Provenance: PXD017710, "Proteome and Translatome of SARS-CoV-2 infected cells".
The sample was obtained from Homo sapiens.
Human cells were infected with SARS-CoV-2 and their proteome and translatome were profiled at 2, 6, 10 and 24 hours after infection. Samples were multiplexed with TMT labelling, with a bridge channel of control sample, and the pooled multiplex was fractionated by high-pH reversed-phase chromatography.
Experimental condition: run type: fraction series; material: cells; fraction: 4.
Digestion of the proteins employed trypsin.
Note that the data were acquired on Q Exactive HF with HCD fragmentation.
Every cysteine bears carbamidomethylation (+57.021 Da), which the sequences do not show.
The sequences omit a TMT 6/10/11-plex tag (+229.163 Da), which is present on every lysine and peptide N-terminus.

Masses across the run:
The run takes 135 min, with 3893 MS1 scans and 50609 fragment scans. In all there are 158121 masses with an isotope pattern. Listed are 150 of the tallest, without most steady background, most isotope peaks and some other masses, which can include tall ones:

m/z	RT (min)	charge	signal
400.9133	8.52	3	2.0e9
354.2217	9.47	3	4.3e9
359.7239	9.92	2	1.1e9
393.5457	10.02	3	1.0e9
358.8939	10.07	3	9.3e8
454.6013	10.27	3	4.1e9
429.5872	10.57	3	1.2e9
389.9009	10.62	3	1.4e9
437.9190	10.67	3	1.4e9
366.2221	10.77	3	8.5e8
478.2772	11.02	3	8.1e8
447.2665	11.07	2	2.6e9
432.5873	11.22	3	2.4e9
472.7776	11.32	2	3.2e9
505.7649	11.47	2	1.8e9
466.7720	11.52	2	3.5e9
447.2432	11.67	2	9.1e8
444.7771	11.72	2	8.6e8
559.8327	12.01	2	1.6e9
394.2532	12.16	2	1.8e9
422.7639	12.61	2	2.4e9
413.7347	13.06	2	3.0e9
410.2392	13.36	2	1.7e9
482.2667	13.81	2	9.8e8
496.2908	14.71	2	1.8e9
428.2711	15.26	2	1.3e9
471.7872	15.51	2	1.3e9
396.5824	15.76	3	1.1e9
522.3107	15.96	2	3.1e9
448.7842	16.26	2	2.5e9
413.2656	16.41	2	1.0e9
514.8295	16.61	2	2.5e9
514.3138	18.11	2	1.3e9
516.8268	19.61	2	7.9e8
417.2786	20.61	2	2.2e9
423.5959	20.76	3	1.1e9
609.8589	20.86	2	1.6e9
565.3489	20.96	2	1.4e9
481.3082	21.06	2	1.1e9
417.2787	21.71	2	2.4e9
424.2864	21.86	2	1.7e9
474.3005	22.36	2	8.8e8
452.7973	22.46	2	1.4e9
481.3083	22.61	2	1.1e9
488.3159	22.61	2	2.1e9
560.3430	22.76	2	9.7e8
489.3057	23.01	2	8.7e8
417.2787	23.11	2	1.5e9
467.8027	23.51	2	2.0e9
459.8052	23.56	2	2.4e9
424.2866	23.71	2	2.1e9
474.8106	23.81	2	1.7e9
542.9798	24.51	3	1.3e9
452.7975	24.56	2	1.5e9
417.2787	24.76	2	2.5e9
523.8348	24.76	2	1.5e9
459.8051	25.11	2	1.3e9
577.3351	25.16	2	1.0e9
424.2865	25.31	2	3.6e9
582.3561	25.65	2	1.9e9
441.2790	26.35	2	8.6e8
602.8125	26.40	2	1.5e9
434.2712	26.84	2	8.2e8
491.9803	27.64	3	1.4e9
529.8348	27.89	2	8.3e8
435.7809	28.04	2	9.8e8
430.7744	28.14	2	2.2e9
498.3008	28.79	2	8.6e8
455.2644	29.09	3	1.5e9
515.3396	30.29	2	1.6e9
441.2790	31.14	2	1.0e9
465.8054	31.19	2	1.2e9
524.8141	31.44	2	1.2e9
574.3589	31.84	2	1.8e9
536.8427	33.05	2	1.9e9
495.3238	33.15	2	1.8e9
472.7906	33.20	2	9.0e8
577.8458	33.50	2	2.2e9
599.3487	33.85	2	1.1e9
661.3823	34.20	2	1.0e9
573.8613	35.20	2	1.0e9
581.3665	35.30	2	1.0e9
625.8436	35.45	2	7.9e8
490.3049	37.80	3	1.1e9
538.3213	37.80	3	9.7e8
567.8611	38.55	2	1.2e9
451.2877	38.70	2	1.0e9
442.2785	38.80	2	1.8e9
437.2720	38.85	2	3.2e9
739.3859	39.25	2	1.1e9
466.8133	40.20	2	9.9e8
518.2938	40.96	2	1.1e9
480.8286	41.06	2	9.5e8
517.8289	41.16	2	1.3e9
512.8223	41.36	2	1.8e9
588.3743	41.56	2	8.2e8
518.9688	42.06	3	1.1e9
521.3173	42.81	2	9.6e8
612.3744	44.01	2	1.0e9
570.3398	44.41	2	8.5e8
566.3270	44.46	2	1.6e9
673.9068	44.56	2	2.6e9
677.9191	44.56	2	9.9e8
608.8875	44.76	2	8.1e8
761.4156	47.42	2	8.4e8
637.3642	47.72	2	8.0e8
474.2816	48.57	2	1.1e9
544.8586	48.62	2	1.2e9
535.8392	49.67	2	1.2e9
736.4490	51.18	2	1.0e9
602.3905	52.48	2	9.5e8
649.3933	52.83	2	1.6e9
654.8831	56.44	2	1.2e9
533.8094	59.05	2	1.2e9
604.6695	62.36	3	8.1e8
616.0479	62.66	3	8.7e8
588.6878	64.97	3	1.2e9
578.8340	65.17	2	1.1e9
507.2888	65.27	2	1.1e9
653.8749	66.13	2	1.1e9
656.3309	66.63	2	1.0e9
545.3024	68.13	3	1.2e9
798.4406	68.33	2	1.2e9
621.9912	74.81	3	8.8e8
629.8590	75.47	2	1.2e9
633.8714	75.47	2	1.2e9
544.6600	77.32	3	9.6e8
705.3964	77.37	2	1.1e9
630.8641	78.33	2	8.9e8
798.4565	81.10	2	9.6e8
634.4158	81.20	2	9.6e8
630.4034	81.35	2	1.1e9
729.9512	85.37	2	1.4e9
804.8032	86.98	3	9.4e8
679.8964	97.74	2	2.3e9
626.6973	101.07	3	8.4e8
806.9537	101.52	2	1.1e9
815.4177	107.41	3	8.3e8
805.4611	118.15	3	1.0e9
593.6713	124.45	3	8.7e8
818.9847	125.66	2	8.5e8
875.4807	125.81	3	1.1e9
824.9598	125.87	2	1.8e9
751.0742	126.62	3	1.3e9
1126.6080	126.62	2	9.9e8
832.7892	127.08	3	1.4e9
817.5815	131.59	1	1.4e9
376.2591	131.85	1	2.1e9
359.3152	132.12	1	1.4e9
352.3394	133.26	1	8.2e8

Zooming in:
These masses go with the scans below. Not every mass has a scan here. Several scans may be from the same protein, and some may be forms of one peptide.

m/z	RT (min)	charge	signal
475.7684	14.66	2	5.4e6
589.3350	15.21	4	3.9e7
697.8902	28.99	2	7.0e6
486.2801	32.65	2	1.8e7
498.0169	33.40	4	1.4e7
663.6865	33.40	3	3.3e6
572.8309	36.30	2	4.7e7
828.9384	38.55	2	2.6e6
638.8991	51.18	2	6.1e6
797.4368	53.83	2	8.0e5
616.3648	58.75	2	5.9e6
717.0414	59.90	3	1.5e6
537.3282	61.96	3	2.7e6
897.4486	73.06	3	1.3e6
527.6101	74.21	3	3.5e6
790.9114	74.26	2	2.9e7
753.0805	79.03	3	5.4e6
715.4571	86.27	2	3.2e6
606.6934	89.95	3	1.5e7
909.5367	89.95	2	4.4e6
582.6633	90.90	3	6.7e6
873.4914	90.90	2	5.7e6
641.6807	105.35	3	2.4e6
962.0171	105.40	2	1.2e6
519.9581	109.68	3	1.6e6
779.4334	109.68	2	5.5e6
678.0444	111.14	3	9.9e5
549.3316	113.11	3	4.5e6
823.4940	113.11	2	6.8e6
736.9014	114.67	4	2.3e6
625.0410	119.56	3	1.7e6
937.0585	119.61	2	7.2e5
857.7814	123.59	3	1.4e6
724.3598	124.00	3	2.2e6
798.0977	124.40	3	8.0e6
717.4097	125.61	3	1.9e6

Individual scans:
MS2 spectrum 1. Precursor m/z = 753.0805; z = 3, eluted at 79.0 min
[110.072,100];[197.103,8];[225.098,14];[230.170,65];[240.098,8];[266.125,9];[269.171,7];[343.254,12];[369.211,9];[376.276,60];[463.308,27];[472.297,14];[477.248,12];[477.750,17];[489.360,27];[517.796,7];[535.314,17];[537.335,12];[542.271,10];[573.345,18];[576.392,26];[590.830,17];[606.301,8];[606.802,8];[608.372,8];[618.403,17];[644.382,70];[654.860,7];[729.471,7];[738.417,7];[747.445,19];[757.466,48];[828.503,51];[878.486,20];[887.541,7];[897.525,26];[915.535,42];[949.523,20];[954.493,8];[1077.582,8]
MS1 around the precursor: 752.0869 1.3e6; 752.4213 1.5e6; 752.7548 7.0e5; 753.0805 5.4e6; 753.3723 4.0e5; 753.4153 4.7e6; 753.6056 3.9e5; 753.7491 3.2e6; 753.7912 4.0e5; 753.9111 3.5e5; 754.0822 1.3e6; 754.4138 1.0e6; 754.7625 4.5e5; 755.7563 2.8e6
Fragment assignments:
110.072: H immonium
644.382: b4
230.170: cleaved tag
376.276: y1
828.503: b6
757.466: b5
915.535: b7
489.360: y2
897.525: b7-H2O
949.523: y6
878.486: y5
747.445: y4
573.345: b3
618.403: y3
590.830: b9^2
472.297: b2
225.098: int. SH
343.254: b1
266.125: int. HQ
1077.582: y7
197.103: int. SH-CO
887.541: a7
729.471: a5
654.860: b10^2
517.796: b8-H2O^2
Best candidate: LETAIASHQQAMEELK
Reliability: 0.99
From: CAP-Gly domain-containing linker protein 1 (CLIP1, P30622)

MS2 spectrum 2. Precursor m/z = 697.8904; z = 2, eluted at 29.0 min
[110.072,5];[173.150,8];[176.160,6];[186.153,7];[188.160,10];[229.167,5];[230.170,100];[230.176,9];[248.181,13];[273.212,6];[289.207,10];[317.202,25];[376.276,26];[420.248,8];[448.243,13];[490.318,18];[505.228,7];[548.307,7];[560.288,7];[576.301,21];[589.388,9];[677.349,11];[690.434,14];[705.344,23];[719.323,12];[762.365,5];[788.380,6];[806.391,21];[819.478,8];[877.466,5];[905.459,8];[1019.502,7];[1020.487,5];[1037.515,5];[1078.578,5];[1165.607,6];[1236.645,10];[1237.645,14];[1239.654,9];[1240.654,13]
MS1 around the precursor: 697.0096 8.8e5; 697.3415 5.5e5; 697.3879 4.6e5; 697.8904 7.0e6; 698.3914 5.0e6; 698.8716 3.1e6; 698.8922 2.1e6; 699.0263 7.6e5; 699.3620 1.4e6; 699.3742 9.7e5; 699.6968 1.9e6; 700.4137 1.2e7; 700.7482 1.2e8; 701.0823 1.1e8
Fragment assignments:
230.170: cleaved tag
376.276: y1
317.202: b1
705.344: b4
806.391: b5
576.301: b3
490.318: y2
690.434: y4
448.243: b2
677.349: a4
289.207: a1
589.388: y3
420.248: a2
905.459: b6
819.478: y5
548.307: a3
1019.502: b7
788.380: b5-H2O
877.466: a6
1078.578: y7
Best candidate: SMQETVNK
Reliability: 0.99
From: CAP-Gly domain-containing linker protein 1 (CLIP1, P30622)

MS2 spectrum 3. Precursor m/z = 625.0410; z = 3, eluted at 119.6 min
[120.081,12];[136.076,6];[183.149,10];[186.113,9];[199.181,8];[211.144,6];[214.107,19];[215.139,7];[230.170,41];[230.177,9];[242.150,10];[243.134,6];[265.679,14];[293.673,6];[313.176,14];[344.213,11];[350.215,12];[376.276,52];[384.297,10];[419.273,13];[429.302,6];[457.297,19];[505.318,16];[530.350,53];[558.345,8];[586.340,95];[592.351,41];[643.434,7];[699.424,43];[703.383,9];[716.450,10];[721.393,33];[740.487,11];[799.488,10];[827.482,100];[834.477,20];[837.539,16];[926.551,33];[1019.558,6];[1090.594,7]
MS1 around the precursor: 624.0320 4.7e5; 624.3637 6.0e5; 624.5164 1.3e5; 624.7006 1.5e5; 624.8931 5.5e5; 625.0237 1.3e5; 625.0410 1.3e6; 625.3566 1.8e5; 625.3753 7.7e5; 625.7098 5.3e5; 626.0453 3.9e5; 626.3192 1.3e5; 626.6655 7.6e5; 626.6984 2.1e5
Fragment assignments:
827.482: b5
586.340: b3
376.276: y1
699.424: b4
230.170: cleaved tag
592.351: y3
721.393: y4
926.551: b6
834.477: y5
457.297: b2
505.318: y2
344.213: b1
799.488: a5
242.150: int. LQ
703.383: y4-H2O
558.345: a3
215.139: int. LE-CO
429.302: a2
243.134: int. LE
Best candidate: NLELQVLLESEK
Reliability: 0.99
From: A-kinase anchor protein 9 (AKAP9, Q99996)

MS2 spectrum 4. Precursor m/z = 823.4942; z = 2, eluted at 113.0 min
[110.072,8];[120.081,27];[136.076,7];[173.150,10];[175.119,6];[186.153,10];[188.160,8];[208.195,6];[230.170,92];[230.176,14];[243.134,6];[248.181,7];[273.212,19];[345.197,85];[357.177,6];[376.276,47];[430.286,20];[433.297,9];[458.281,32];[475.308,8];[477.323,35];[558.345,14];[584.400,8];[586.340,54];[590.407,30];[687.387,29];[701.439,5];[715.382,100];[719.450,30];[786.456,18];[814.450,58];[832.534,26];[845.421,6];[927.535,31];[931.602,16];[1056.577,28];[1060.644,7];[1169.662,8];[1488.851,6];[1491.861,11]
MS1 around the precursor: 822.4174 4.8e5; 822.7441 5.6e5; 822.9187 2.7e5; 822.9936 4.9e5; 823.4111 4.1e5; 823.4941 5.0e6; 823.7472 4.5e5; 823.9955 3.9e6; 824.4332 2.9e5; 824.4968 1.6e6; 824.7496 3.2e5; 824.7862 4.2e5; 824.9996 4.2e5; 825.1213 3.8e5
Fragment assignments:
715.382: b4
230.170: cleaved tag
345.197: b1
814.450: b5
586.340: b3
376.276: y1
477.323: y2
458.281: b2
927.535: b6
590.407: y3
719.450: y4
687.387: a4
1056.577: b7
832.534: y5
430.286: a2
786.456: a5
931.602: y6
558.345: a3
1169.662: b8
1060.644: y7
243.134: int. IE
357.177: int. QEV
701.439: y4-H2O
Best candidate: DLQEVIELTK
Reliability: 0.99
From: Survival of motor neuron-related-splicing factor 30 (SMNDC1, O75940)

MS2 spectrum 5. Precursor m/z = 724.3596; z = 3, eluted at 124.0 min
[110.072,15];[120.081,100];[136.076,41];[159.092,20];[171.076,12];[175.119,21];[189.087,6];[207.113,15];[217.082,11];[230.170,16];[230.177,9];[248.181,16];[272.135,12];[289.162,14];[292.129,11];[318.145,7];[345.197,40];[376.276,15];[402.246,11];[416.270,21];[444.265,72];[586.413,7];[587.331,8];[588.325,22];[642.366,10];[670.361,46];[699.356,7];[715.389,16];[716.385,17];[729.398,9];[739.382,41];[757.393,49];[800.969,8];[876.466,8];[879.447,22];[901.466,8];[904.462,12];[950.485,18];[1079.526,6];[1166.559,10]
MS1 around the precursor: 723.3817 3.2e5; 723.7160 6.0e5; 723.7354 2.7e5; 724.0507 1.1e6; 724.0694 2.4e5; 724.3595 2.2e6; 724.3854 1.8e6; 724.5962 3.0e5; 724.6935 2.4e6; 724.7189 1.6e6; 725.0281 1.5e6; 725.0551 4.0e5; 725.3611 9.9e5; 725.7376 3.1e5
Fragment assignments:
120.081: F immonium
444.265: b2
757.393: b5
670.361: b4
739.382: b5-H2O
136.076: Y immonium
345.197: b1
588.325: y4
879.447: y6
416.270: a2
175.119: y1
159.092: W immonium
950.485: y7
716.385: y5
230.170: cleaved tag
289.162: y2
171.076: int. TS-H2O
272.135: y2-NH3
904.462: b6
402.246: y3
292.129: int. YQ
217.082: int. ES
642.366: a4
1166.559: y9
729.398: a5
876.466: a6
699.356: y5-NH3
189.087: int. TS
1079.526: y8
Best candidate: DVPESFTSEAYQWLNR
Reliability: 0.99
From: WD repeat-containing protein 75 (WDR75, Q8IWA0)

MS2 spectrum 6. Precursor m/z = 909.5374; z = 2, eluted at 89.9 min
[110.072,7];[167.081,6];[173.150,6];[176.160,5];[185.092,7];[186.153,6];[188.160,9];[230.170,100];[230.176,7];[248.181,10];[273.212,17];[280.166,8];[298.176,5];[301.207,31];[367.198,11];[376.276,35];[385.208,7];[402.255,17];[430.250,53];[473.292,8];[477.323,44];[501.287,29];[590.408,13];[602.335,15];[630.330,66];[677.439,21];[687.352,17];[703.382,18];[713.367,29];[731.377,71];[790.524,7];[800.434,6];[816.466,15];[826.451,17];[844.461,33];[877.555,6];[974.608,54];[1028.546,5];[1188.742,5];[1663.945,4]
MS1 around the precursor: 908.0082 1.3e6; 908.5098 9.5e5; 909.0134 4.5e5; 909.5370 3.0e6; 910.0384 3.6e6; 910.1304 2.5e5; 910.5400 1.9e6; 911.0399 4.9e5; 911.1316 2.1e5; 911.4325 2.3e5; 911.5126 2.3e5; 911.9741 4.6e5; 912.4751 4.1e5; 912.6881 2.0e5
Fragment assignments:
230.170: cleaved tag
731.377: b5
630.330: b4
974.608: y7
430.250: b2
477.323: y2
376.276: y1
844.461: b6
301.207: b1
501.287: b3
713.367: b5-H2O
677.439: y4
703.382: a5
402.255: a2
273.212: a1
826.451: b6-H2O
602.335: a4
816.466: a6
590.408: y3
473.292: a3
280.166: int. LPS-H2O
790.524: y5
385.208: int. PSLS
185.092: int. PS
877.555: y6
167.081: int. PS-H2O
1188.742: y9
1028.546: b8
298.176: int. LPS
Best candidate: AEAETLPSLSITK
Reliability: 0.99
From: Bifunctional 3'-phosphoadenosine 5'-phosphosulfate synthase 2 (PAPSS2, O95340)

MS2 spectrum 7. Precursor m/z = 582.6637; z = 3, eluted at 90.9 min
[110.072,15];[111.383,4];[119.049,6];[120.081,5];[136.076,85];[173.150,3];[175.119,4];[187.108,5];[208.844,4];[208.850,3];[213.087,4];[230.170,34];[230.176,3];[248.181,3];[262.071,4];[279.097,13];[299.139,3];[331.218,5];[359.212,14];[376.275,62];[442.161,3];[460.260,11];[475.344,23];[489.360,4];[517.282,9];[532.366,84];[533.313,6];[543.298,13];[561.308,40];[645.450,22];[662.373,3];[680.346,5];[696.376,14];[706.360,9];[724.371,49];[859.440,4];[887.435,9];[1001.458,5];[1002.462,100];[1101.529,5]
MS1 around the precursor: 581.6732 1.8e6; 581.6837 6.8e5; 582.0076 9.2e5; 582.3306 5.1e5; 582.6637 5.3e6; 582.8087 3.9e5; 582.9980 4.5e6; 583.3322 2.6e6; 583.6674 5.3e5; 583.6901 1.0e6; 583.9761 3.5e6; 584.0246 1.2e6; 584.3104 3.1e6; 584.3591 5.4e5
Fragment assignments:
1002.462: b6
136.076: Y immonium
532.366: y3
376.275: y1
724.371: b4
561.308: b3
230.170: cleaved tag
475.344: y2
645.450: y4
359.212: b1
696.376: a4
279.097: int. YD
543.298: b3-H2O
460.260: b2
706.360: b4-H2O
887.435: b5
533.313: a3
331.218: a1
1101.529: b7
859.440: a5
442.161: int. YYD
Best candidate: ETTYYDVLGVK
Reliability: 0.99
From: DnaJ homolog subfamily A member 1 (DNAJA1, P31689)

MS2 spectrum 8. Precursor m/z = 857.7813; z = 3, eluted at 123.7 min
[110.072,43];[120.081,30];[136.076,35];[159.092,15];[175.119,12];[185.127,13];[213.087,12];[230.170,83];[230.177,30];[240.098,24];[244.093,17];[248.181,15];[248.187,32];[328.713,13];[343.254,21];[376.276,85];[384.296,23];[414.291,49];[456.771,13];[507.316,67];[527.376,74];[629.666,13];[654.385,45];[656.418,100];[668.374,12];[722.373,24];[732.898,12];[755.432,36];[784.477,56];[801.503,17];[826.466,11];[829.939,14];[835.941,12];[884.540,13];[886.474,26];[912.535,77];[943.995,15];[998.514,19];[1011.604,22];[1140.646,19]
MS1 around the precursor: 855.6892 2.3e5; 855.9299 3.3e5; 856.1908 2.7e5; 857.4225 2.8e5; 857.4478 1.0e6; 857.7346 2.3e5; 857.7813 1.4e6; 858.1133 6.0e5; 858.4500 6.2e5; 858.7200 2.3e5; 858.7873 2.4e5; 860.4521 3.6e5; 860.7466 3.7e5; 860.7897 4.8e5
Fragment assignments:
656.418: b4
376.276: y1
230.170: cleaved tag
912.535: b6
527.376: b3
507.316: y2
784.477: b5
414.291: b2
654.385: y3
755.432: y4
120.081: F immonium
886.474: y5
1011.604: b7
343.254: b1
1140.646: b8
244.093: int. NE
884.540: a6
185.127: int. AL
Best candidate: LALEQQVETANEEMTFMK picked at isotope +1
Reliability: 0.99
From: A-kinase anchor protein 9 (AKAP9, Q99996)

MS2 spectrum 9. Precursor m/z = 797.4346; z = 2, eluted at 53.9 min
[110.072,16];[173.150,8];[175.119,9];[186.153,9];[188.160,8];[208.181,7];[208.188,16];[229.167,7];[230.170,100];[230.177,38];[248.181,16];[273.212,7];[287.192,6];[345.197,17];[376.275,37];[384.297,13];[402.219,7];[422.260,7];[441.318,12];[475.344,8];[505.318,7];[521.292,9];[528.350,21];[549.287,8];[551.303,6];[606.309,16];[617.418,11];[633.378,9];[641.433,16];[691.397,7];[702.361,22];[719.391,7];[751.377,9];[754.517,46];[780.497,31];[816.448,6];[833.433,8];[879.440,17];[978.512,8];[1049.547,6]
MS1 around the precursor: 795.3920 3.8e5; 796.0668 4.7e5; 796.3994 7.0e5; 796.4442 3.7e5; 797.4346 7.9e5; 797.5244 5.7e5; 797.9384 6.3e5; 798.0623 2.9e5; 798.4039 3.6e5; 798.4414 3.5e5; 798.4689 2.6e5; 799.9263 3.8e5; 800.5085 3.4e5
Fragment assignments:
230.170: cleaved tag
376.275: y1
345.197: b1
606.309: b4
633.378: y4
521.292: a3
833.433: b6
549.287: b3
719.391: b5
402.219: b2
505.318: y2
691.397: a5
Best candidate: DGFGLNQGAEK
Reliability: 0.99
From: A-kinase anchor protein 9 (AKAP9, Q99996)
Probably co-isolated: GYTAEQVAAVK, 2+, precursor 797.97. Ions: y2 475.344, b3 551.303, y4 617.418, b5 751.377, b6 879.440, b7 978.512, b8 1049.547

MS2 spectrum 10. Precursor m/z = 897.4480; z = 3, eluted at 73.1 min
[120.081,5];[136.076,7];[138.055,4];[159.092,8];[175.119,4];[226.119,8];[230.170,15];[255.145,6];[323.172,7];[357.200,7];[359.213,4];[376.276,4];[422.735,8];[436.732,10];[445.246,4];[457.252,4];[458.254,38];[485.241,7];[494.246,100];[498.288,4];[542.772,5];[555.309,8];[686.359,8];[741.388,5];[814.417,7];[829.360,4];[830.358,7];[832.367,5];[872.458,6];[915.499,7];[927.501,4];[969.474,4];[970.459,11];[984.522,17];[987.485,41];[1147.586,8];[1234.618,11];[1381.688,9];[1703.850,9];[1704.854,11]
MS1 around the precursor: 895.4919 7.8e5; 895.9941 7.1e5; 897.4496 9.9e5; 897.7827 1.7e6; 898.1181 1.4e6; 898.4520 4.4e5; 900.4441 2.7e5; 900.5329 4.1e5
Fragment assignments:
494.246: b6^2
987.485: b6
984.522: y10
230.170: cleaved tag
970.459: b6-NH3
1234.618: y12
1704.854: y16 isotope
436.732: b5^2
1703.850: y16
1381.688: y13
555.309: b3-NH3
686.359: y7
1147.586: y11
226.119: int. PQ
159.092: W immonium
814.417: y8
485.241: b6-H2O^2
136.076: Y immonium
323.172: int. PPQ
872.458: b5
255.145: y2-NH3
120.081: F immonium
741.388: b4-NH3
542.772: b7^2
359.213: b1
927.501: y9
457.252: y5
498.288: b2-NH3
175.119: y1
969.474: b6-H2O
Best candidate: ERGWNDPPQFSYGLQTQAGGPR
Reliability: 0.99
From: Steroid receptor RNA activator 1 (SRA1, Q9HD15)

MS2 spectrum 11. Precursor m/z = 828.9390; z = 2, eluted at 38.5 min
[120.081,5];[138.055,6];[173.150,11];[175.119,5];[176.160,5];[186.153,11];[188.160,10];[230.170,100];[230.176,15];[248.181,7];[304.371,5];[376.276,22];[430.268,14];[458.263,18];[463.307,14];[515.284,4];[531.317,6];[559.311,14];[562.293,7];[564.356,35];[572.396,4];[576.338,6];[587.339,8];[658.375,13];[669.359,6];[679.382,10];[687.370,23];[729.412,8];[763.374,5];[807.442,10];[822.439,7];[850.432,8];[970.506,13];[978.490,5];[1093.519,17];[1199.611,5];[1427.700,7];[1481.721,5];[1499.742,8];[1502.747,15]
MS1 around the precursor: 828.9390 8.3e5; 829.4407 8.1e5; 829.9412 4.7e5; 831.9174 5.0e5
Fragment assignments:
230.170: cleaved tag
564.356: y3
687.370: b4
376.276: y1
458.263: b2
1093.519: b7
559.311: b3
430.268: a2
463.307: y2
970.506: y6
679.382: y4
807.442: y5
850.432: b5
822.439: a5
531.317: a3
669.359: b4-H2O
978.490: b6
1199.611: y8
Best candidate: PMTQYQDTSK
Reliability: 0.99
From: Survival of motor neuron-related-splicing factor 30 (SMNDC1, O75940)

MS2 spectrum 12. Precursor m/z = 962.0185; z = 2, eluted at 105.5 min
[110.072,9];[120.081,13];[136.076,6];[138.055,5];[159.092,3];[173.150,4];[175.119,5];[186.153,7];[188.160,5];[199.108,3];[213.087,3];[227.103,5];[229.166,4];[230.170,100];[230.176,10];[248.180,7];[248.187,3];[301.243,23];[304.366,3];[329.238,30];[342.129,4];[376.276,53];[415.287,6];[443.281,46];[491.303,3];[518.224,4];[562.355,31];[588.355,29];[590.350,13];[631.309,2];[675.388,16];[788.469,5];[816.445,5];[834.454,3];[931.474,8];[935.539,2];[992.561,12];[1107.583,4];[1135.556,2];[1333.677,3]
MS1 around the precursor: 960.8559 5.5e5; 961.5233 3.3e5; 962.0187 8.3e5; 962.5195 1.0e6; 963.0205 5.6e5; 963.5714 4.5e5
Fragment assignments:
230.170: cleaved tag
376.276: y1
443.281: b2
562.355: a3
329.238: b1
588.355: y3
301.243: a1
675.388: y4
120.081: F immonium
590.350: b3
992.561: y7
931.474: b6
415.287: a2
227.103: int. PE
816.445: b5
788.469: y5
1107.583: y8
342.129: int. PEN[Deamidated]
491.303: y2
213.087: int. PD
1333.677: y10
199.108: int. PE-CO
1135.556: b8
935.539: y6
Best candidate: VNFPEN[Deamidated]GFLSPDK
Reliability: 0.99
From: DnaJ homolog subfamily A member 1 (DNAJA1, P31689)

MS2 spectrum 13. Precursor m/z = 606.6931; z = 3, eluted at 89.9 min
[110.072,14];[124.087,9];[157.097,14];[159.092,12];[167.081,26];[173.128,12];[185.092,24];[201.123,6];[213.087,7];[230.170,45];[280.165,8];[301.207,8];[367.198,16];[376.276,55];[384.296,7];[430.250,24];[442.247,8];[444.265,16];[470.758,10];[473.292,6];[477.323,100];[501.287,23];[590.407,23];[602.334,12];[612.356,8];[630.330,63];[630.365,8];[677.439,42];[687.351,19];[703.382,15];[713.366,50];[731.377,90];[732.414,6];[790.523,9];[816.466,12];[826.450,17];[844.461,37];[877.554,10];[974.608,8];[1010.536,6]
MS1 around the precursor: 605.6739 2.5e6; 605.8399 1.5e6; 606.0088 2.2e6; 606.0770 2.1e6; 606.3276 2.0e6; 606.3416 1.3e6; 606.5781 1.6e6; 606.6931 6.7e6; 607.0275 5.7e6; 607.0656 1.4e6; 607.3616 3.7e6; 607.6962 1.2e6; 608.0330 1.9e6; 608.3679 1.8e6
Same neutral mass as scan 6, at another charge and at about the same time. Shared peaks include that scan's b6, y1, y2, y3, y4, y5, y6 and y7.
Fragment assignments:
477.323: y2
731.377: b5
630.330: b4
376.276: y1
713.366: b5-H2O
230.170: cleaved tag
677.439: y4
844.461: b6
167.081: int. PS-H2O
185.092: int. PS
430.250: b2
501.287: b3
590.407: y3
826.450: b6-H2O
703.382: a5
157.097: int. PS-CO
173.128: int. SL-CO
602.334: a4
816.466: a6
877.554: y6
790.523: y5
301.207: b1
974.608: y7
1010.536: b8-H2O
201.123: int. SL
473.292: a3
Best candidate: AEAETLPSLSITK
Reliability: 0.99
From: Bifunctional 3'-phosphoadenosine 5'-phosphosulfate synthase 2 (PAPSS2, O95340)

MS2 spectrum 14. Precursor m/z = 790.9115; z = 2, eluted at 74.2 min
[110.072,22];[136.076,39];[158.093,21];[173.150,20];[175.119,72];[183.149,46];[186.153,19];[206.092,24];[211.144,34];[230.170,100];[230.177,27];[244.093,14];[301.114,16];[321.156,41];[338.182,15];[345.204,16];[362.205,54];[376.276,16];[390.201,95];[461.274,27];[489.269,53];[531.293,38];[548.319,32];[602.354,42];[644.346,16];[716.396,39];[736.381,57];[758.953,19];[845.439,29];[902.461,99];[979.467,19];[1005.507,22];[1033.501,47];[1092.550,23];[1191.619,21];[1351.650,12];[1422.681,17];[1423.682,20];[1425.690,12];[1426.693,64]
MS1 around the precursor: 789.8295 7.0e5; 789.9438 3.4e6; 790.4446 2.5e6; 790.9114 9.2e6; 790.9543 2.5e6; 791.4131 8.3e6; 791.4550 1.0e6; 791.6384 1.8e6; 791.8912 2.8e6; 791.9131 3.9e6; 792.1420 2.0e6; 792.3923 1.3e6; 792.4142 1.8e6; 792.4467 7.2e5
Fragment assignments:
230.170: cleaved tag
902.461: b6
390.201: b1
175.119: y1
736.381: y6
362.205: a1
489.269: b2
1033.501: b7
183.149: int. PI-CO
602.354: b3
321.156: y2-NH3
716.396: b4
136.076: Y immonium
531.293: y4-NH3
211.144: int. PI
548.319: y4
845.439: b5
461.274: a2
1092.550: y9
1005.507: a7
158.093: y1-NH3
1191.619: y10
979.467: y8
301.114: int. NEG
338.182: y2
244.093: int. NE
Best candidate: CVLNEGMPIYR
Reliability: 0.99
From: DnaJ homolog subfamily A member 1 (DNAJA1, P31689)

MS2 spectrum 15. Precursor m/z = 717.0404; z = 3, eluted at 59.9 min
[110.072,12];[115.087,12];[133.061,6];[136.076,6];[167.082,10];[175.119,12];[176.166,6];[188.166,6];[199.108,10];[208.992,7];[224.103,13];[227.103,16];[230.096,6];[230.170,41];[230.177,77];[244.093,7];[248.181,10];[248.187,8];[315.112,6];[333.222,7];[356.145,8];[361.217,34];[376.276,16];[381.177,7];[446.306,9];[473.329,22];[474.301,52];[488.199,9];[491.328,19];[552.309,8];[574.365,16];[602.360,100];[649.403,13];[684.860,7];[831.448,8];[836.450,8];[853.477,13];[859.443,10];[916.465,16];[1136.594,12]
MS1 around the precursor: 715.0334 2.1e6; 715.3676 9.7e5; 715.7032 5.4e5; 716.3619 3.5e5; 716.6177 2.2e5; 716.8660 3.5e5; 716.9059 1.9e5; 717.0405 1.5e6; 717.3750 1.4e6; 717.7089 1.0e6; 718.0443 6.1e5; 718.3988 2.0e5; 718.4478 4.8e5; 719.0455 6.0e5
Fragment assignments: nothing assigned
Best candidate: no confident match

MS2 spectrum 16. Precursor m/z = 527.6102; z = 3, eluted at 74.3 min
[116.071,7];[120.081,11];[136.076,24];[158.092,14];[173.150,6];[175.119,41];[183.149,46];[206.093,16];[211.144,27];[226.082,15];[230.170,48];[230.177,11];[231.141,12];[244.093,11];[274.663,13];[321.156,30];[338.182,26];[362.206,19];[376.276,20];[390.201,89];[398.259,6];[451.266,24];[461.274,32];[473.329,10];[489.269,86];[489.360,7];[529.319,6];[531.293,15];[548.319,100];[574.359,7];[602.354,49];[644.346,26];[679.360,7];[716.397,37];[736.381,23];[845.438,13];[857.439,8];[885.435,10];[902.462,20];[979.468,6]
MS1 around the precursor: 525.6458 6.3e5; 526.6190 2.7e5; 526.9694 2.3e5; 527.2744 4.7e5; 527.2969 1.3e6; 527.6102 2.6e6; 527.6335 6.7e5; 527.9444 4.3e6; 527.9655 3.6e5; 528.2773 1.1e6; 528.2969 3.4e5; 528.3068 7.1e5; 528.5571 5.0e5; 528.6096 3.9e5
Same neutral mass as scan 14, in a different charge state and at about the same time. Recurring here: that scan's b4, b5, b6, y1, y2, y4, y6 and y8.
Fragment assignments:
548.319: y4
390.201: b1
489.269: b2
602.354: b3
230.170: cleaved tag
183.149: int. PI-CO
175.119: y1
716.397: b4
461.274: a2
321.156: y2-NH3
211.144: int. PI
338.182: y2
136.076: Y immonium
451.266: y3
736.381: y6
902.462: b6
362.206: a1
531.293: y4-NH3
226.082: int. NE-H2O
158.092: y1-NH3
274.663: y4^2
845.438: b5
244.093: int. NE
885.435: b6-NH3
679.360: y5
574.359: a3
979.468: y8
Best candidate: CVLNEGMPIYR
Reliability: 0.99
From: DnaJ homolog subfamily A member 1 (DNAJA1, P31689)

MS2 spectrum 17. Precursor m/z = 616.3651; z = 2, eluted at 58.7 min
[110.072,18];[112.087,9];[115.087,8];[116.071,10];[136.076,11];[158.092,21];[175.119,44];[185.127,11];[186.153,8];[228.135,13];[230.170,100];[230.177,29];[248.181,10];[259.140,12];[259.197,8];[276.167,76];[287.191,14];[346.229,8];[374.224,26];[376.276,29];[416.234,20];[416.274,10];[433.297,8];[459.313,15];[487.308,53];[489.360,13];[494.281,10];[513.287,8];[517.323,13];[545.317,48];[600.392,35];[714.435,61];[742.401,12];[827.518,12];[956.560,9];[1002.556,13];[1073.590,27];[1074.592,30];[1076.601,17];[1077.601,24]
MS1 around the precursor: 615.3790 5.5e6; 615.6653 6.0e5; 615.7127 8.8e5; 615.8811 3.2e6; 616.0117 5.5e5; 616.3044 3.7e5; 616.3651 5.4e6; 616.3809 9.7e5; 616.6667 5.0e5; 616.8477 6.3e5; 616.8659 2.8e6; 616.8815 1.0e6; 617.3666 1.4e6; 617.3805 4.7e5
Fragment assignments:
230.170: cleaved tag
276.167: y2
714.435: b5
487.308: b3
175.119: y1
600.392: b4
374.224: b2
158.092: y1-NH3
459.313: a3
287.191: b1
228.135: int. IN
259.140: y2-NH3
827.518: b6
956.560: b7
112.087: R-NH3 immonium
346.229: a2
259.197: a1
Best candidate: GSIINLETR
Reliability: 0.99
From: A-kinase anchor protein 9 (AKAP9, Q99996)

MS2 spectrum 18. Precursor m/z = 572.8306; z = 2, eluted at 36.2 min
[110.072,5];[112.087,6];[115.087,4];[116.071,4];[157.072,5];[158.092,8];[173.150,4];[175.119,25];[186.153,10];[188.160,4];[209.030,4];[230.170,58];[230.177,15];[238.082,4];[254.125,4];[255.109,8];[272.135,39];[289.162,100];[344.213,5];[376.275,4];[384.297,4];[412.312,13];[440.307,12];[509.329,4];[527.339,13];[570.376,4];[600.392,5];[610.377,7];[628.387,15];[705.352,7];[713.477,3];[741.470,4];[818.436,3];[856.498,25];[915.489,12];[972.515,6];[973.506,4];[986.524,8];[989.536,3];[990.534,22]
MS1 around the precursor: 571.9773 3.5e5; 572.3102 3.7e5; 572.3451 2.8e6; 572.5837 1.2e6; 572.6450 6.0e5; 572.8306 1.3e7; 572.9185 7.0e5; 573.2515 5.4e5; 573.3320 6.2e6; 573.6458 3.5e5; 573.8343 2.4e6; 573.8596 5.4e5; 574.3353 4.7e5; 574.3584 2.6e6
Fragment assignments:
289.162: y2
230.170: cleaved tag
272.135: y2-NH3
175.119: y1
856.498: b6
628.387: b4
412.312: a2
527.339: b3
440.307: b2
158.092: y1-NH3
705.352: y6
610.377: b4-H2O
112.087: R-NH3 immonium
600.392: a4
509.329: b3-H2O
741.470: b5
818.436: y7
713.477: a5
Best candidate: PISTLDNR
Reliability: 0.99
From: DnaJ homolog subfamily A member 1 (DNAJA1, P31689)

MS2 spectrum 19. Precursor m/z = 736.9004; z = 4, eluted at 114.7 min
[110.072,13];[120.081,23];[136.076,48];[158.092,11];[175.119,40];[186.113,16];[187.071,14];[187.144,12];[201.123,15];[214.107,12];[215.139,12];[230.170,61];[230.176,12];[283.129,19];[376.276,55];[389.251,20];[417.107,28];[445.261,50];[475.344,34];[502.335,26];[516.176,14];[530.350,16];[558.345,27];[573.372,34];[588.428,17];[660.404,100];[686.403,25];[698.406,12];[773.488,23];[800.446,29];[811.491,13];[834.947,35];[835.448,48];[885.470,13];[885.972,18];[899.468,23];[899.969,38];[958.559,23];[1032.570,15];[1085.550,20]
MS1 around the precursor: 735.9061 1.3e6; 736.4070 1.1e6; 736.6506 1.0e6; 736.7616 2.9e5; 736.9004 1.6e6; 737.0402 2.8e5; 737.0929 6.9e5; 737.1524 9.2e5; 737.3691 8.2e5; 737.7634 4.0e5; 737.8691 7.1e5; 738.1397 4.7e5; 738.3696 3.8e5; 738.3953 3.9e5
Fragment assignments:
660.404: y6
230.170: cleaved tag
445.261: b2
835.448: b12^2 isotope
175.119: y1
899.969: b13^2 isotope
834.947: b12^2
573.372: y5
800.446: b5
558.345: b3
502.335: y4
686.403: b4
899.468: b13^2
773.488: y7
1085.550: b17^2
389.251: y3
885.972: y16-NH3^2
530.350: a3
201.123: int. IS
1032.570: y10
885.470: y16-H2O^2
187.144: int. LT-CO
215.139: int. LT
158.092: y1-NH3
Best candidate: TNIQNLNQLREDELGSDISALTLR picked at isotope +2
Reliability: 0.99
From: A-kinase anchor protein 9 (AKAP9, Q99996)

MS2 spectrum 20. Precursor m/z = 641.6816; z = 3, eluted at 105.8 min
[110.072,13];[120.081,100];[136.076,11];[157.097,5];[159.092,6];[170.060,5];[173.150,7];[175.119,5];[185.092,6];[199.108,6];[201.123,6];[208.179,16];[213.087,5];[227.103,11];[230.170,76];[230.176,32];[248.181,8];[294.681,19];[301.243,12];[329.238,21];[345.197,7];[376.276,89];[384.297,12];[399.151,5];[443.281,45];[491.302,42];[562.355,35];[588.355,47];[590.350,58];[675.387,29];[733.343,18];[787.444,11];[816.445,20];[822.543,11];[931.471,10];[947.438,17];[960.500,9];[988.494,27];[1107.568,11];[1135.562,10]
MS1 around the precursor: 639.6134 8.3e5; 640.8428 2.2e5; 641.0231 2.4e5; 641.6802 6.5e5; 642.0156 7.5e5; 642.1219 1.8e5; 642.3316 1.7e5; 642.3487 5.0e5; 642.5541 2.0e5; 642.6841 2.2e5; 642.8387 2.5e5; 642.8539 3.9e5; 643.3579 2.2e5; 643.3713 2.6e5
Same neutral mass as scan 12, in a different charge state and at about the same time. The peaks in common include scan 12's b3, b5, b6, b8, y1, y2, y3 and y4.
Fragment assignments:
120.081: F immonium
376.276: y1
230.170: cleaved tag
590.350: b3
588.355: y3
443.281: b2
491.302: y2
562.355: a3
675.387: y4
988.494: b7
329.238: b1
816.445: b5
294.681: y3^2
301.243: a1
227.103: int. PE
1107.568: a8
931.471: b6
1135.562: b8
960.500: a7
199.108: int. PE-CO
185.092: int. SP
201.123: int. LS
399.151: int. PEN[Deamidated]G
157.097: int. SP-CO
213.087: int. PD
Best candidate: VNFPEN[Deamidated]GFLSPDK
Reliability: 0.99
From: DnaJ homolog subfamily A member 1 (DNAJA1, P31689)

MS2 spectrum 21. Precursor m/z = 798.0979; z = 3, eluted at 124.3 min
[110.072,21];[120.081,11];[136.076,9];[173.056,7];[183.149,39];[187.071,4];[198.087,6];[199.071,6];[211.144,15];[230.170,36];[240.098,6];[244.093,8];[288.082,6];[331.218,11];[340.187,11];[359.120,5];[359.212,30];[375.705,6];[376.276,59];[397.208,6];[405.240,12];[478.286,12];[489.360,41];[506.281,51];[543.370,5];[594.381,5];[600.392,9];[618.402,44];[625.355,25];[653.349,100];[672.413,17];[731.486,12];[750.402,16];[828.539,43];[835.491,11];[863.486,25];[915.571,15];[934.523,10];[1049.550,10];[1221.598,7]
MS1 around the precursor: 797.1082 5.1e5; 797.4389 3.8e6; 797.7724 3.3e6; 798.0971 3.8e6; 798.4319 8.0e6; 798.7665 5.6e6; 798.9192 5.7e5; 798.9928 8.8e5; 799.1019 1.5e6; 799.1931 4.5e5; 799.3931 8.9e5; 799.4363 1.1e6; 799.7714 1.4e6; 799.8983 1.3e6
Fragment assignments:
653.349: b3
376.276: y1
506.281: b2
618.402: y3
828.539: y5
489.360: y2
183.149: int. PI-CO
230.170: cleaved tag
359.212: b1
863.486: b5
625.355: a3
750.402: b4
211.144: int. PI
915.571: y6
478.286: a2
731.486: y4
331.218: a1
340.187: int. PIE
835.491: a5
120.081: F immonium
1049.550: b7
934.523: b6
600.392: y3-H2O
244.093: int. DQ
1221.598: b9
173.056: int. DG
288.082: int. DGD
397.208: int. PIAD
359.120: int. ADGD
187.071: int. AD
Best candidate: EFFPIADGDQQSPIEIK
Reliability: 0.99
From: Carbonic anhydrase 13 (CA13, Q8N1Q1)

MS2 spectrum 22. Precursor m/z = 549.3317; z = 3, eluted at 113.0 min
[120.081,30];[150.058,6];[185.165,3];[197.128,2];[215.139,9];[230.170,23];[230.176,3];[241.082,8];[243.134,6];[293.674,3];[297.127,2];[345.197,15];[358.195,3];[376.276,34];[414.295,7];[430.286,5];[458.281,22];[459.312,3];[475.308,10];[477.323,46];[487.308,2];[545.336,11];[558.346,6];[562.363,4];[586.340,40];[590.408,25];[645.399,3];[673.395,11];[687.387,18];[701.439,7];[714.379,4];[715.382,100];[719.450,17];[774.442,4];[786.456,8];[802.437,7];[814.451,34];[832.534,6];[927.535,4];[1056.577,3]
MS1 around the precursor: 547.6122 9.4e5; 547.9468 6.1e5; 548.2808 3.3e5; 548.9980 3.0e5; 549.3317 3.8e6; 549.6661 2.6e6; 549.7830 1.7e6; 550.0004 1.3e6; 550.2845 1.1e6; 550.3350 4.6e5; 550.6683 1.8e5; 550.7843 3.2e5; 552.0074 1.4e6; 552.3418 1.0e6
The same neutral mass as scan 4, at another charge and at about the same time. Shared peaks include that scan's b5, b6, b7, y1, y2, y3, y4 and y5.
Fragment assignments:
715.382: b4
477.323: y2
586.340: b3
814.451: b5
376.276: y1
590.408: y3
230.170: cleaved tag
458.281: b2
687.387: a4
719.450: y4
345.197: b1
215.139: int. LT
786.456: a5
701.439: y4-H2O
243.134: int. IE
832.534: y5
558.346: a3
430.286: a2
927.535: b6
1056.577: b7
459.312: y2-H2O
197.128: int. LT-H2O
Best candidate: DLQEVIELTK
Reliability: 0.99
From: Survival of motor neuron-related-splicing factor 30 (SMNDC1, O75940)

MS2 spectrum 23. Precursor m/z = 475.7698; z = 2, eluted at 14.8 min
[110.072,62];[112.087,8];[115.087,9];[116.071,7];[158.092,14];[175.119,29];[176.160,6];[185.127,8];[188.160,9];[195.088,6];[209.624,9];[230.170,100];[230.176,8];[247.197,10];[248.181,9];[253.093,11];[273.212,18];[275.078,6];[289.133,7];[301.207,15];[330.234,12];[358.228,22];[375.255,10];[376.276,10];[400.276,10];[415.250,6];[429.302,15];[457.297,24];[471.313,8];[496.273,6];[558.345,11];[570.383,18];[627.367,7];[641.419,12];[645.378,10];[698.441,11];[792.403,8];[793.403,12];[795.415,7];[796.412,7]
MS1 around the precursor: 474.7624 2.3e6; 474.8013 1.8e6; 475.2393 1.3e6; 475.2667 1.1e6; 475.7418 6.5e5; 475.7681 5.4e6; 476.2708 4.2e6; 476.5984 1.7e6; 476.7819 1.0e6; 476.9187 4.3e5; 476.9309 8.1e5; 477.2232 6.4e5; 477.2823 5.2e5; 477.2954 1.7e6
Fragment assignments:
230.170: cleaved tag
175.119: y1
273.212: a1
301.207: b1
158.092: y1-NH3
558.345: b4
645.378: b5
400.276: b2
112.087: R-NH3 immonium
471.313: b3
289.133: y2-NH3
627.367: b5-H2O
Best candidate: AVASSMR
Reliability: 0.99
From: Sorting nexin-7 (SNX7, Q9UNH6)

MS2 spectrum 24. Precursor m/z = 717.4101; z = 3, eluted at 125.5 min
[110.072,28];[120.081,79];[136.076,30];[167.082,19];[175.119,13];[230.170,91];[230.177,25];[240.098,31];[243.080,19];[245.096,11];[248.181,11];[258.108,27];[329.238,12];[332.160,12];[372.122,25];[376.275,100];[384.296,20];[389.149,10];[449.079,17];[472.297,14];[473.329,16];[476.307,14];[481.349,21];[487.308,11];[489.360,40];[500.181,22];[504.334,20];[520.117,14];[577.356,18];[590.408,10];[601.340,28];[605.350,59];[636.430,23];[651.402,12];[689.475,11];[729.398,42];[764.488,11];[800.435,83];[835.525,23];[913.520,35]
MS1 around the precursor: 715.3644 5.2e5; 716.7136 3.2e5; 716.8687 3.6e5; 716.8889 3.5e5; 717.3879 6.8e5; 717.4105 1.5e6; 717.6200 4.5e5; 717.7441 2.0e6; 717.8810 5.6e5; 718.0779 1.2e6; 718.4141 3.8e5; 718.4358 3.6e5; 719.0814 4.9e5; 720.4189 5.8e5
Fragment assignments:
376.275: y1
230.170: cleaved tag
800.435: b5
120.081: F immonium
729.398: b4
913.520: b6
601.340: b3
504.334: y2
472.297: b2
651.402: y3
487.308: y2-NH3
Best candidate: ELEQALLVSADTFQK
Reliability: 0.99
From: A-kinase anchor protein 9 (AKAP9, Q99996)

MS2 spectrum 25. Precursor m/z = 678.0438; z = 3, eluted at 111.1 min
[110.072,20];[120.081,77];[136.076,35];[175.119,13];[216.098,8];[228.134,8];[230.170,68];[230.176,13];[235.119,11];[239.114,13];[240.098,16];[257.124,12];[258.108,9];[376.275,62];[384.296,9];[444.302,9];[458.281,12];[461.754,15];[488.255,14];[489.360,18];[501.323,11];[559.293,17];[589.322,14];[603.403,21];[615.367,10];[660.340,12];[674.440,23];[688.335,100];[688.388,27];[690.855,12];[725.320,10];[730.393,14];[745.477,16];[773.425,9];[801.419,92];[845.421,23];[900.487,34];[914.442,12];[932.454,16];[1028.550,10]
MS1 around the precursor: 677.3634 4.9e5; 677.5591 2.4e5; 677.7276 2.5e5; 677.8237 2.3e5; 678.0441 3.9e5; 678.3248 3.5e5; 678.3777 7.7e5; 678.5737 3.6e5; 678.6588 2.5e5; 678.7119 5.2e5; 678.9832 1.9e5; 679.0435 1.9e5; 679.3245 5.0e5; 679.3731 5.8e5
Fragment assignments:
688.335: b4
801.419: b5
230.170: cleaved tag
376.275: y1
900.487: b6
674.440: y4
603.403: y3
489.360: y2
559.293: b3
745.477: y5
488.255: b2
257.124: int. QQ
660.340: a4
1028.550: b7
773.425: a5
228.134: int. VQ
Best candidate: EEAELVQQMAANIK
Reliability: 0.99
From: Transmembrane protein 120B (TMEM120B, A0PK00)

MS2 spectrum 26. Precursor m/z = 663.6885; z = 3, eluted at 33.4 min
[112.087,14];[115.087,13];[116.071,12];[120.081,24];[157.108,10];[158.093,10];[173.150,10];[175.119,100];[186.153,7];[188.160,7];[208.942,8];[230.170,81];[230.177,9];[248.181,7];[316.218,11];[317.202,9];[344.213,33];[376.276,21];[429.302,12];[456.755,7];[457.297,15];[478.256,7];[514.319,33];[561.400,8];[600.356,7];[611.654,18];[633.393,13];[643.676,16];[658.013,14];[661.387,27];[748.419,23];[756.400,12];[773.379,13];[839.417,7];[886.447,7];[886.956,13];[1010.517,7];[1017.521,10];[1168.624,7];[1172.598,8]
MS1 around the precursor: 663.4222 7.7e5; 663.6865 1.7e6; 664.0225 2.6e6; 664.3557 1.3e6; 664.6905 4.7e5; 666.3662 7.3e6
Fragment assignments:
175.119: y1
230.170: cleaved tag
344.213: b1
514.319: b3
661.387: b4
120.081: F immonium
748.419: b5
457.297: b2
658.013: precursor-NH3^3
112.087: R-NH3 immonium
633.393: a4
773.379: b12^2
429.302: a2
316.218: a1
1017.521: b8
158.093: y1-NH3
157.108: y1-H2O
478.256: y7-NH3^2
Best candidate: NLGFSPGDREENIRR
Reliability: 0.99
From: Bifunctional 3'-phosphoadenosine 5'-phosphosulfate synthase 2 (PAPSS2, O95340)

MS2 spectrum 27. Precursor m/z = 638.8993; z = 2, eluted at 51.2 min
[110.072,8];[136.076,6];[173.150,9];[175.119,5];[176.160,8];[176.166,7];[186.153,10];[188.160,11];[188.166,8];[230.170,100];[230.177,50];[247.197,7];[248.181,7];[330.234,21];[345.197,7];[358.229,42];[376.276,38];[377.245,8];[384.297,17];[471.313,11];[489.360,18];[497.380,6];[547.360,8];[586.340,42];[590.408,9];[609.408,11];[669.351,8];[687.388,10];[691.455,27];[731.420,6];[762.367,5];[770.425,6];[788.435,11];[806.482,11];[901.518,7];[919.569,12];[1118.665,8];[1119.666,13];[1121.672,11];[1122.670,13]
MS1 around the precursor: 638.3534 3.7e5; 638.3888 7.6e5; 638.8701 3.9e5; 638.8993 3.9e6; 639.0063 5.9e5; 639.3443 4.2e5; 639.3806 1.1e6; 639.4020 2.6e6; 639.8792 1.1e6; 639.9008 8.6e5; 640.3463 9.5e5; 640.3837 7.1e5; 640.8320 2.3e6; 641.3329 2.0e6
Fragment assignments:
230.170: cleaved tag
586.340: b3
358.229: b1
376.276: y1
691.455: y4
330.234: a1
489.360: y2
919.569: y6
471.313: b2
806.482: y5
788.435: b5
687.388: b4
590.408: y3
901.518: b6
770.425: b5-H2O
Best candidate: QLDTTLK
Reliability: 0.99
From: Guanine nucleotide exchange factor VAV2 (VAV2, P52735)

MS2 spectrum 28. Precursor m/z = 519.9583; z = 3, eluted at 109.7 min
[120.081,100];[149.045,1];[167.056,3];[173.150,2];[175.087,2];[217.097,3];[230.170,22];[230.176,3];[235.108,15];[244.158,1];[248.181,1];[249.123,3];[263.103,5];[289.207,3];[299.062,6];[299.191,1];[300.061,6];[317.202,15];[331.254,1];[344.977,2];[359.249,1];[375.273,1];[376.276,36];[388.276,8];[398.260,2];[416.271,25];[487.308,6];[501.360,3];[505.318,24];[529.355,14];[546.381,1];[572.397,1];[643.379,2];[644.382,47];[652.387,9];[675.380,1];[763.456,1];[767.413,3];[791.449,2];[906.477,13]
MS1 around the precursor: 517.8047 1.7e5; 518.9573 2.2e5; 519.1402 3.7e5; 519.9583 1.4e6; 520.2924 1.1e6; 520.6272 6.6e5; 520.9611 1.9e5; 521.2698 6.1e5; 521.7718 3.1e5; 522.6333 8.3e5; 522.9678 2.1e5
Fragment assignments:
120.081: F immonium
644.382: b4
376.276: y1
416.271: b2
505.318: y2
230.170: cleaved tag
317.202: b1
235.108: int. DF-CO
529.355: b3
906.477: b6
652.387: y3
388.276: a2
487.308: y2-H2O
263.103: int. DF
501.360: a3
289.207: a1
767.413: y4
791.449: b5
398.260: b2-H2O
244.158: y2-H2O^2
763.456: a5
359.249: y1-NH3
Best candidate: SVLDFDFEK
Reliability: 0.99
From: Ubiquitin carboxyl-terminal hydrolase 39 (USP39, Q53GS9)

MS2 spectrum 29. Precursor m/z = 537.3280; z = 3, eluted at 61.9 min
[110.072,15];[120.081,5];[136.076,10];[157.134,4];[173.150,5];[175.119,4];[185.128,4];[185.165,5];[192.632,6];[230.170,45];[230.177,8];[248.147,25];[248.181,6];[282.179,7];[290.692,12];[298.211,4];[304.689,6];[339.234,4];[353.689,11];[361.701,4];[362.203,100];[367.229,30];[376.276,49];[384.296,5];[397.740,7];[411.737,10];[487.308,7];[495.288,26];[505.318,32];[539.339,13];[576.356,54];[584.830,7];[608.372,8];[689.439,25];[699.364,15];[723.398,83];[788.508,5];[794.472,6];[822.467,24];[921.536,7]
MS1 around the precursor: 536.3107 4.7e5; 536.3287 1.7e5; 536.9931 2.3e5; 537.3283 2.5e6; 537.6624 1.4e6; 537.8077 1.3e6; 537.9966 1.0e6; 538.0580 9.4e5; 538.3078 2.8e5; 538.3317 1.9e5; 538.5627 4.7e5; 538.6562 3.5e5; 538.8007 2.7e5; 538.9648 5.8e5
Fragment assignments:
362.203: b4^2
723.398: b4
576.356: y3
376.276: y1
230.170: cleaved tag
505.318: y2
367.229: b1
495.288: b2
248.147: b2^2
689.439: y4
822.467: b5
110.072: H immonium
353.689: b4-NH3^2
411.737: b5^2
608.372: b3
921.536: b6
487.308: y2-H2O
304.689: b3^2
794.472: a5
788.508: y5
339.234: a1
185.128: int. IA
157.134: int. IA-CO
Best candidate: HQLDVVIAEK
Reliability: 0.99
From: A-kinase anchor protein 9 (AKAP9, Q99996)

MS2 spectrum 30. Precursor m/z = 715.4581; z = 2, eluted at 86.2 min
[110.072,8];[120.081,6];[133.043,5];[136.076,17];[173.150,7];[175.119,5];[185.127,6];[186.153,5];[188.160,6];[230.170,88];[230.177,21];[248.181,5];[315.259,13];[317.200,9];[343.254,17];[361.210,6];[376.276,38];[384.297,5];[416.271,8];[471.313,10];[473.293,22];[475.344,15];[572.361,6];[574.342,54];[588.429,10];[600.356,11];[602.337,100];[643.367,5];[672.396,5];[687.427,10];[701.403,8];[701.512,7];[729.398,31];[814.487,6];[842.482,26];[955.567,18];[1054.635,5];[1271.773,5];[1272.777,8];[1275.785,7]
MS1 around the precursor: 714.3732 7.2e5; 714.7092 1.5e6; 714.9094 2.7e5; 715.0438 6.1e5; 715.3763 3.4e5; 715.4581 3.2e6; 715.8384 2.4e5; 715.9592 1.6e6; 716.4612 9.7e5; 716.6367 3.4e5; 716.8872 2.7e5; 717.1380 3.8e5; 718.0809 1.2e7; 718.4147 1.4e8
Fragment assignments:
230.170: cleaved tag
376.276: y1
729.398: b4
842.482: b5
955.567: b6
343.254: b1
475.344: y2
315.259: a1
600.356: b3
588.429: y3
471.313: b2
701.403: a4
701.512: y4
814.487: a5
572.361: a3
1054.635: b7
Best candidate: LQEELLVK
Reliability: 0.99
From: A-kinase anchor protein 9 (AKAP9, Q99996)

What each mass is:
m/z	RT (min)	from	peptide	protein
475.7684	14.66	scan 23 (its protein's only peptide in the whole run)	AVASSMR	SNX7 (rests on one peptide)
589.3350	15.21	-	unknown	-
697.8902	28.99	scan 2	SMQETVNK	CLIP1
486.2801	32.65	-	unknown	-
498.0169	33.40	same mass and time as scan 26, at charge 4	NLGFSPGDREENIRR	PAPSS2
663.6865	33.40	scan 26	NLGFSPGDREENIRR	PAPSS2
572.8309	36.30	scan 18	PISTLDNR	DNAJA1
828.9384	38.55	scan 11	PMTQYQDTSK	SMNDC1
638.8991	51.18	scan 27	QLDTTLK	VAV2
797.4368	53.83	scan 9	DGFGLNQGAEK	AKAP9
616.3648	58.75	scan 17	GSIINLETR	AKAP9
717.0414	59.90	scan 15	unknown	-
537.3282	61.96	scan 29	HQLDVVIAEK	AKAP9
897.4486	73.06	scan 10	ERGWNDPPQFSYGLQTQAGGPR	SRA1
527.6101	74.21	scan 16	CVLNEGMPIYR	DNAJA1
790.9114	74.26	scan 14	CVLNEGMPIYR	DNAJA1
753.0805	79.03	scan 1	LETAIASHQQAMEELK	CLIP1
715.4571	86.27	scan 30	LQEELLVK	AKAP9
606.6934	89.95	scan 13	AEAETLPSLSITK	PAPSS2
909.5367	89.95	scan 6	AEAETLPSLSITK	PAPSS2
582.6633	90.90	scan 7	ETTYYDVLGVK	DNAJA1
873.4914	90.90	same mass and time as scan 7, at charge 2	ETTYYDVLGVK	DNAJA1
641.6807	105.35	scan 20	VNFPEN[Deamidated]GFLSPDK	DNAJA1
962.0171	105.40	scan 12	VNFPEN[Deamidated]GFLSPDK	DNAJA1
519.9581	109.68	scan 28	SVLDFDFEK	USP39
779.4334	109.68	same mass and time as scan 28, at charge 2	SVLDFDFEK	USP39
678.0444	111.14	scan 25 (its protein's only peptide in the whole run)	EEAELVQQMAANIK	TMEM120B (rests on one peptide)
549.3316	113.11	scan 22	DLQEVIELTK	SMNDC1
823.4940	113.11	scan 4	DLQEVIELTK	SMNDC1
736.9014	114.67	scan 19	TNIQNLNQLREDELGSDISALTLR picked at isotope +2	AKAP9
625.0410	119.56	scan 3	NLELQVLLESEK	AKAP9
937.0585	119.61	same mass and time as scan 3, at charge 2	NLELQVLLESEK	AKAP9
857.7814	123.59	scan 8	LALEQQVETANEEMTFMK picked at isotope +1	AKAP9
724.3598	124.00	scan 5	DVPESFTSEAYQWLNR	WDR75
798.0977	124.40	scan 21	EFFPIADGDQQSPIEIK	CA13
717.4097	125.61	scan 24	ELEQALLVSADTFQK	AKAP9

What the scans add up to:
- Scans 1 and 2: 2 peptides of CAP-Gly domain-containing linker protein 1 (CLIP1, P30622). These scans cover residues 627-642 and 873-880 of its 1438 residues.
- Scans 3, 8, 9, 17, 19, 24, 29 and 30: 8 peptides of A-kinase anchor protein 9 (AKAP9, Q99996). These scans cover residues 2155-2169, 2386-2413, 2492-2500, 2584-2607, 2715-2722, 3295-3306 and 3799-3809 of its 3907 residues.
- Scans 4, 11 and 22: 2 peptides of Survival of motor neuron-related-splicing factor 30 (SMNDC1, O75940). These scans cover residues 38-47 and 220-229 of its 238 residues.
- Scans 6, 13 and 26: 2 peptides of Bifunctional 3'-phosphoadenosine 5'-phosphosulfate synthase 2 (PAPSS2, O95340). These scans cover residues 88-102 and 239-251 of its 614 residues.
- Scans 7, 12, 14, 16, 18 and 20: 4 peptides of DnaJ homolog subfamily A member 1 (DNAJA1, P31689). These scans cover residues 4-14, 276-283, 302-312 and 326-338 of its 397 residues.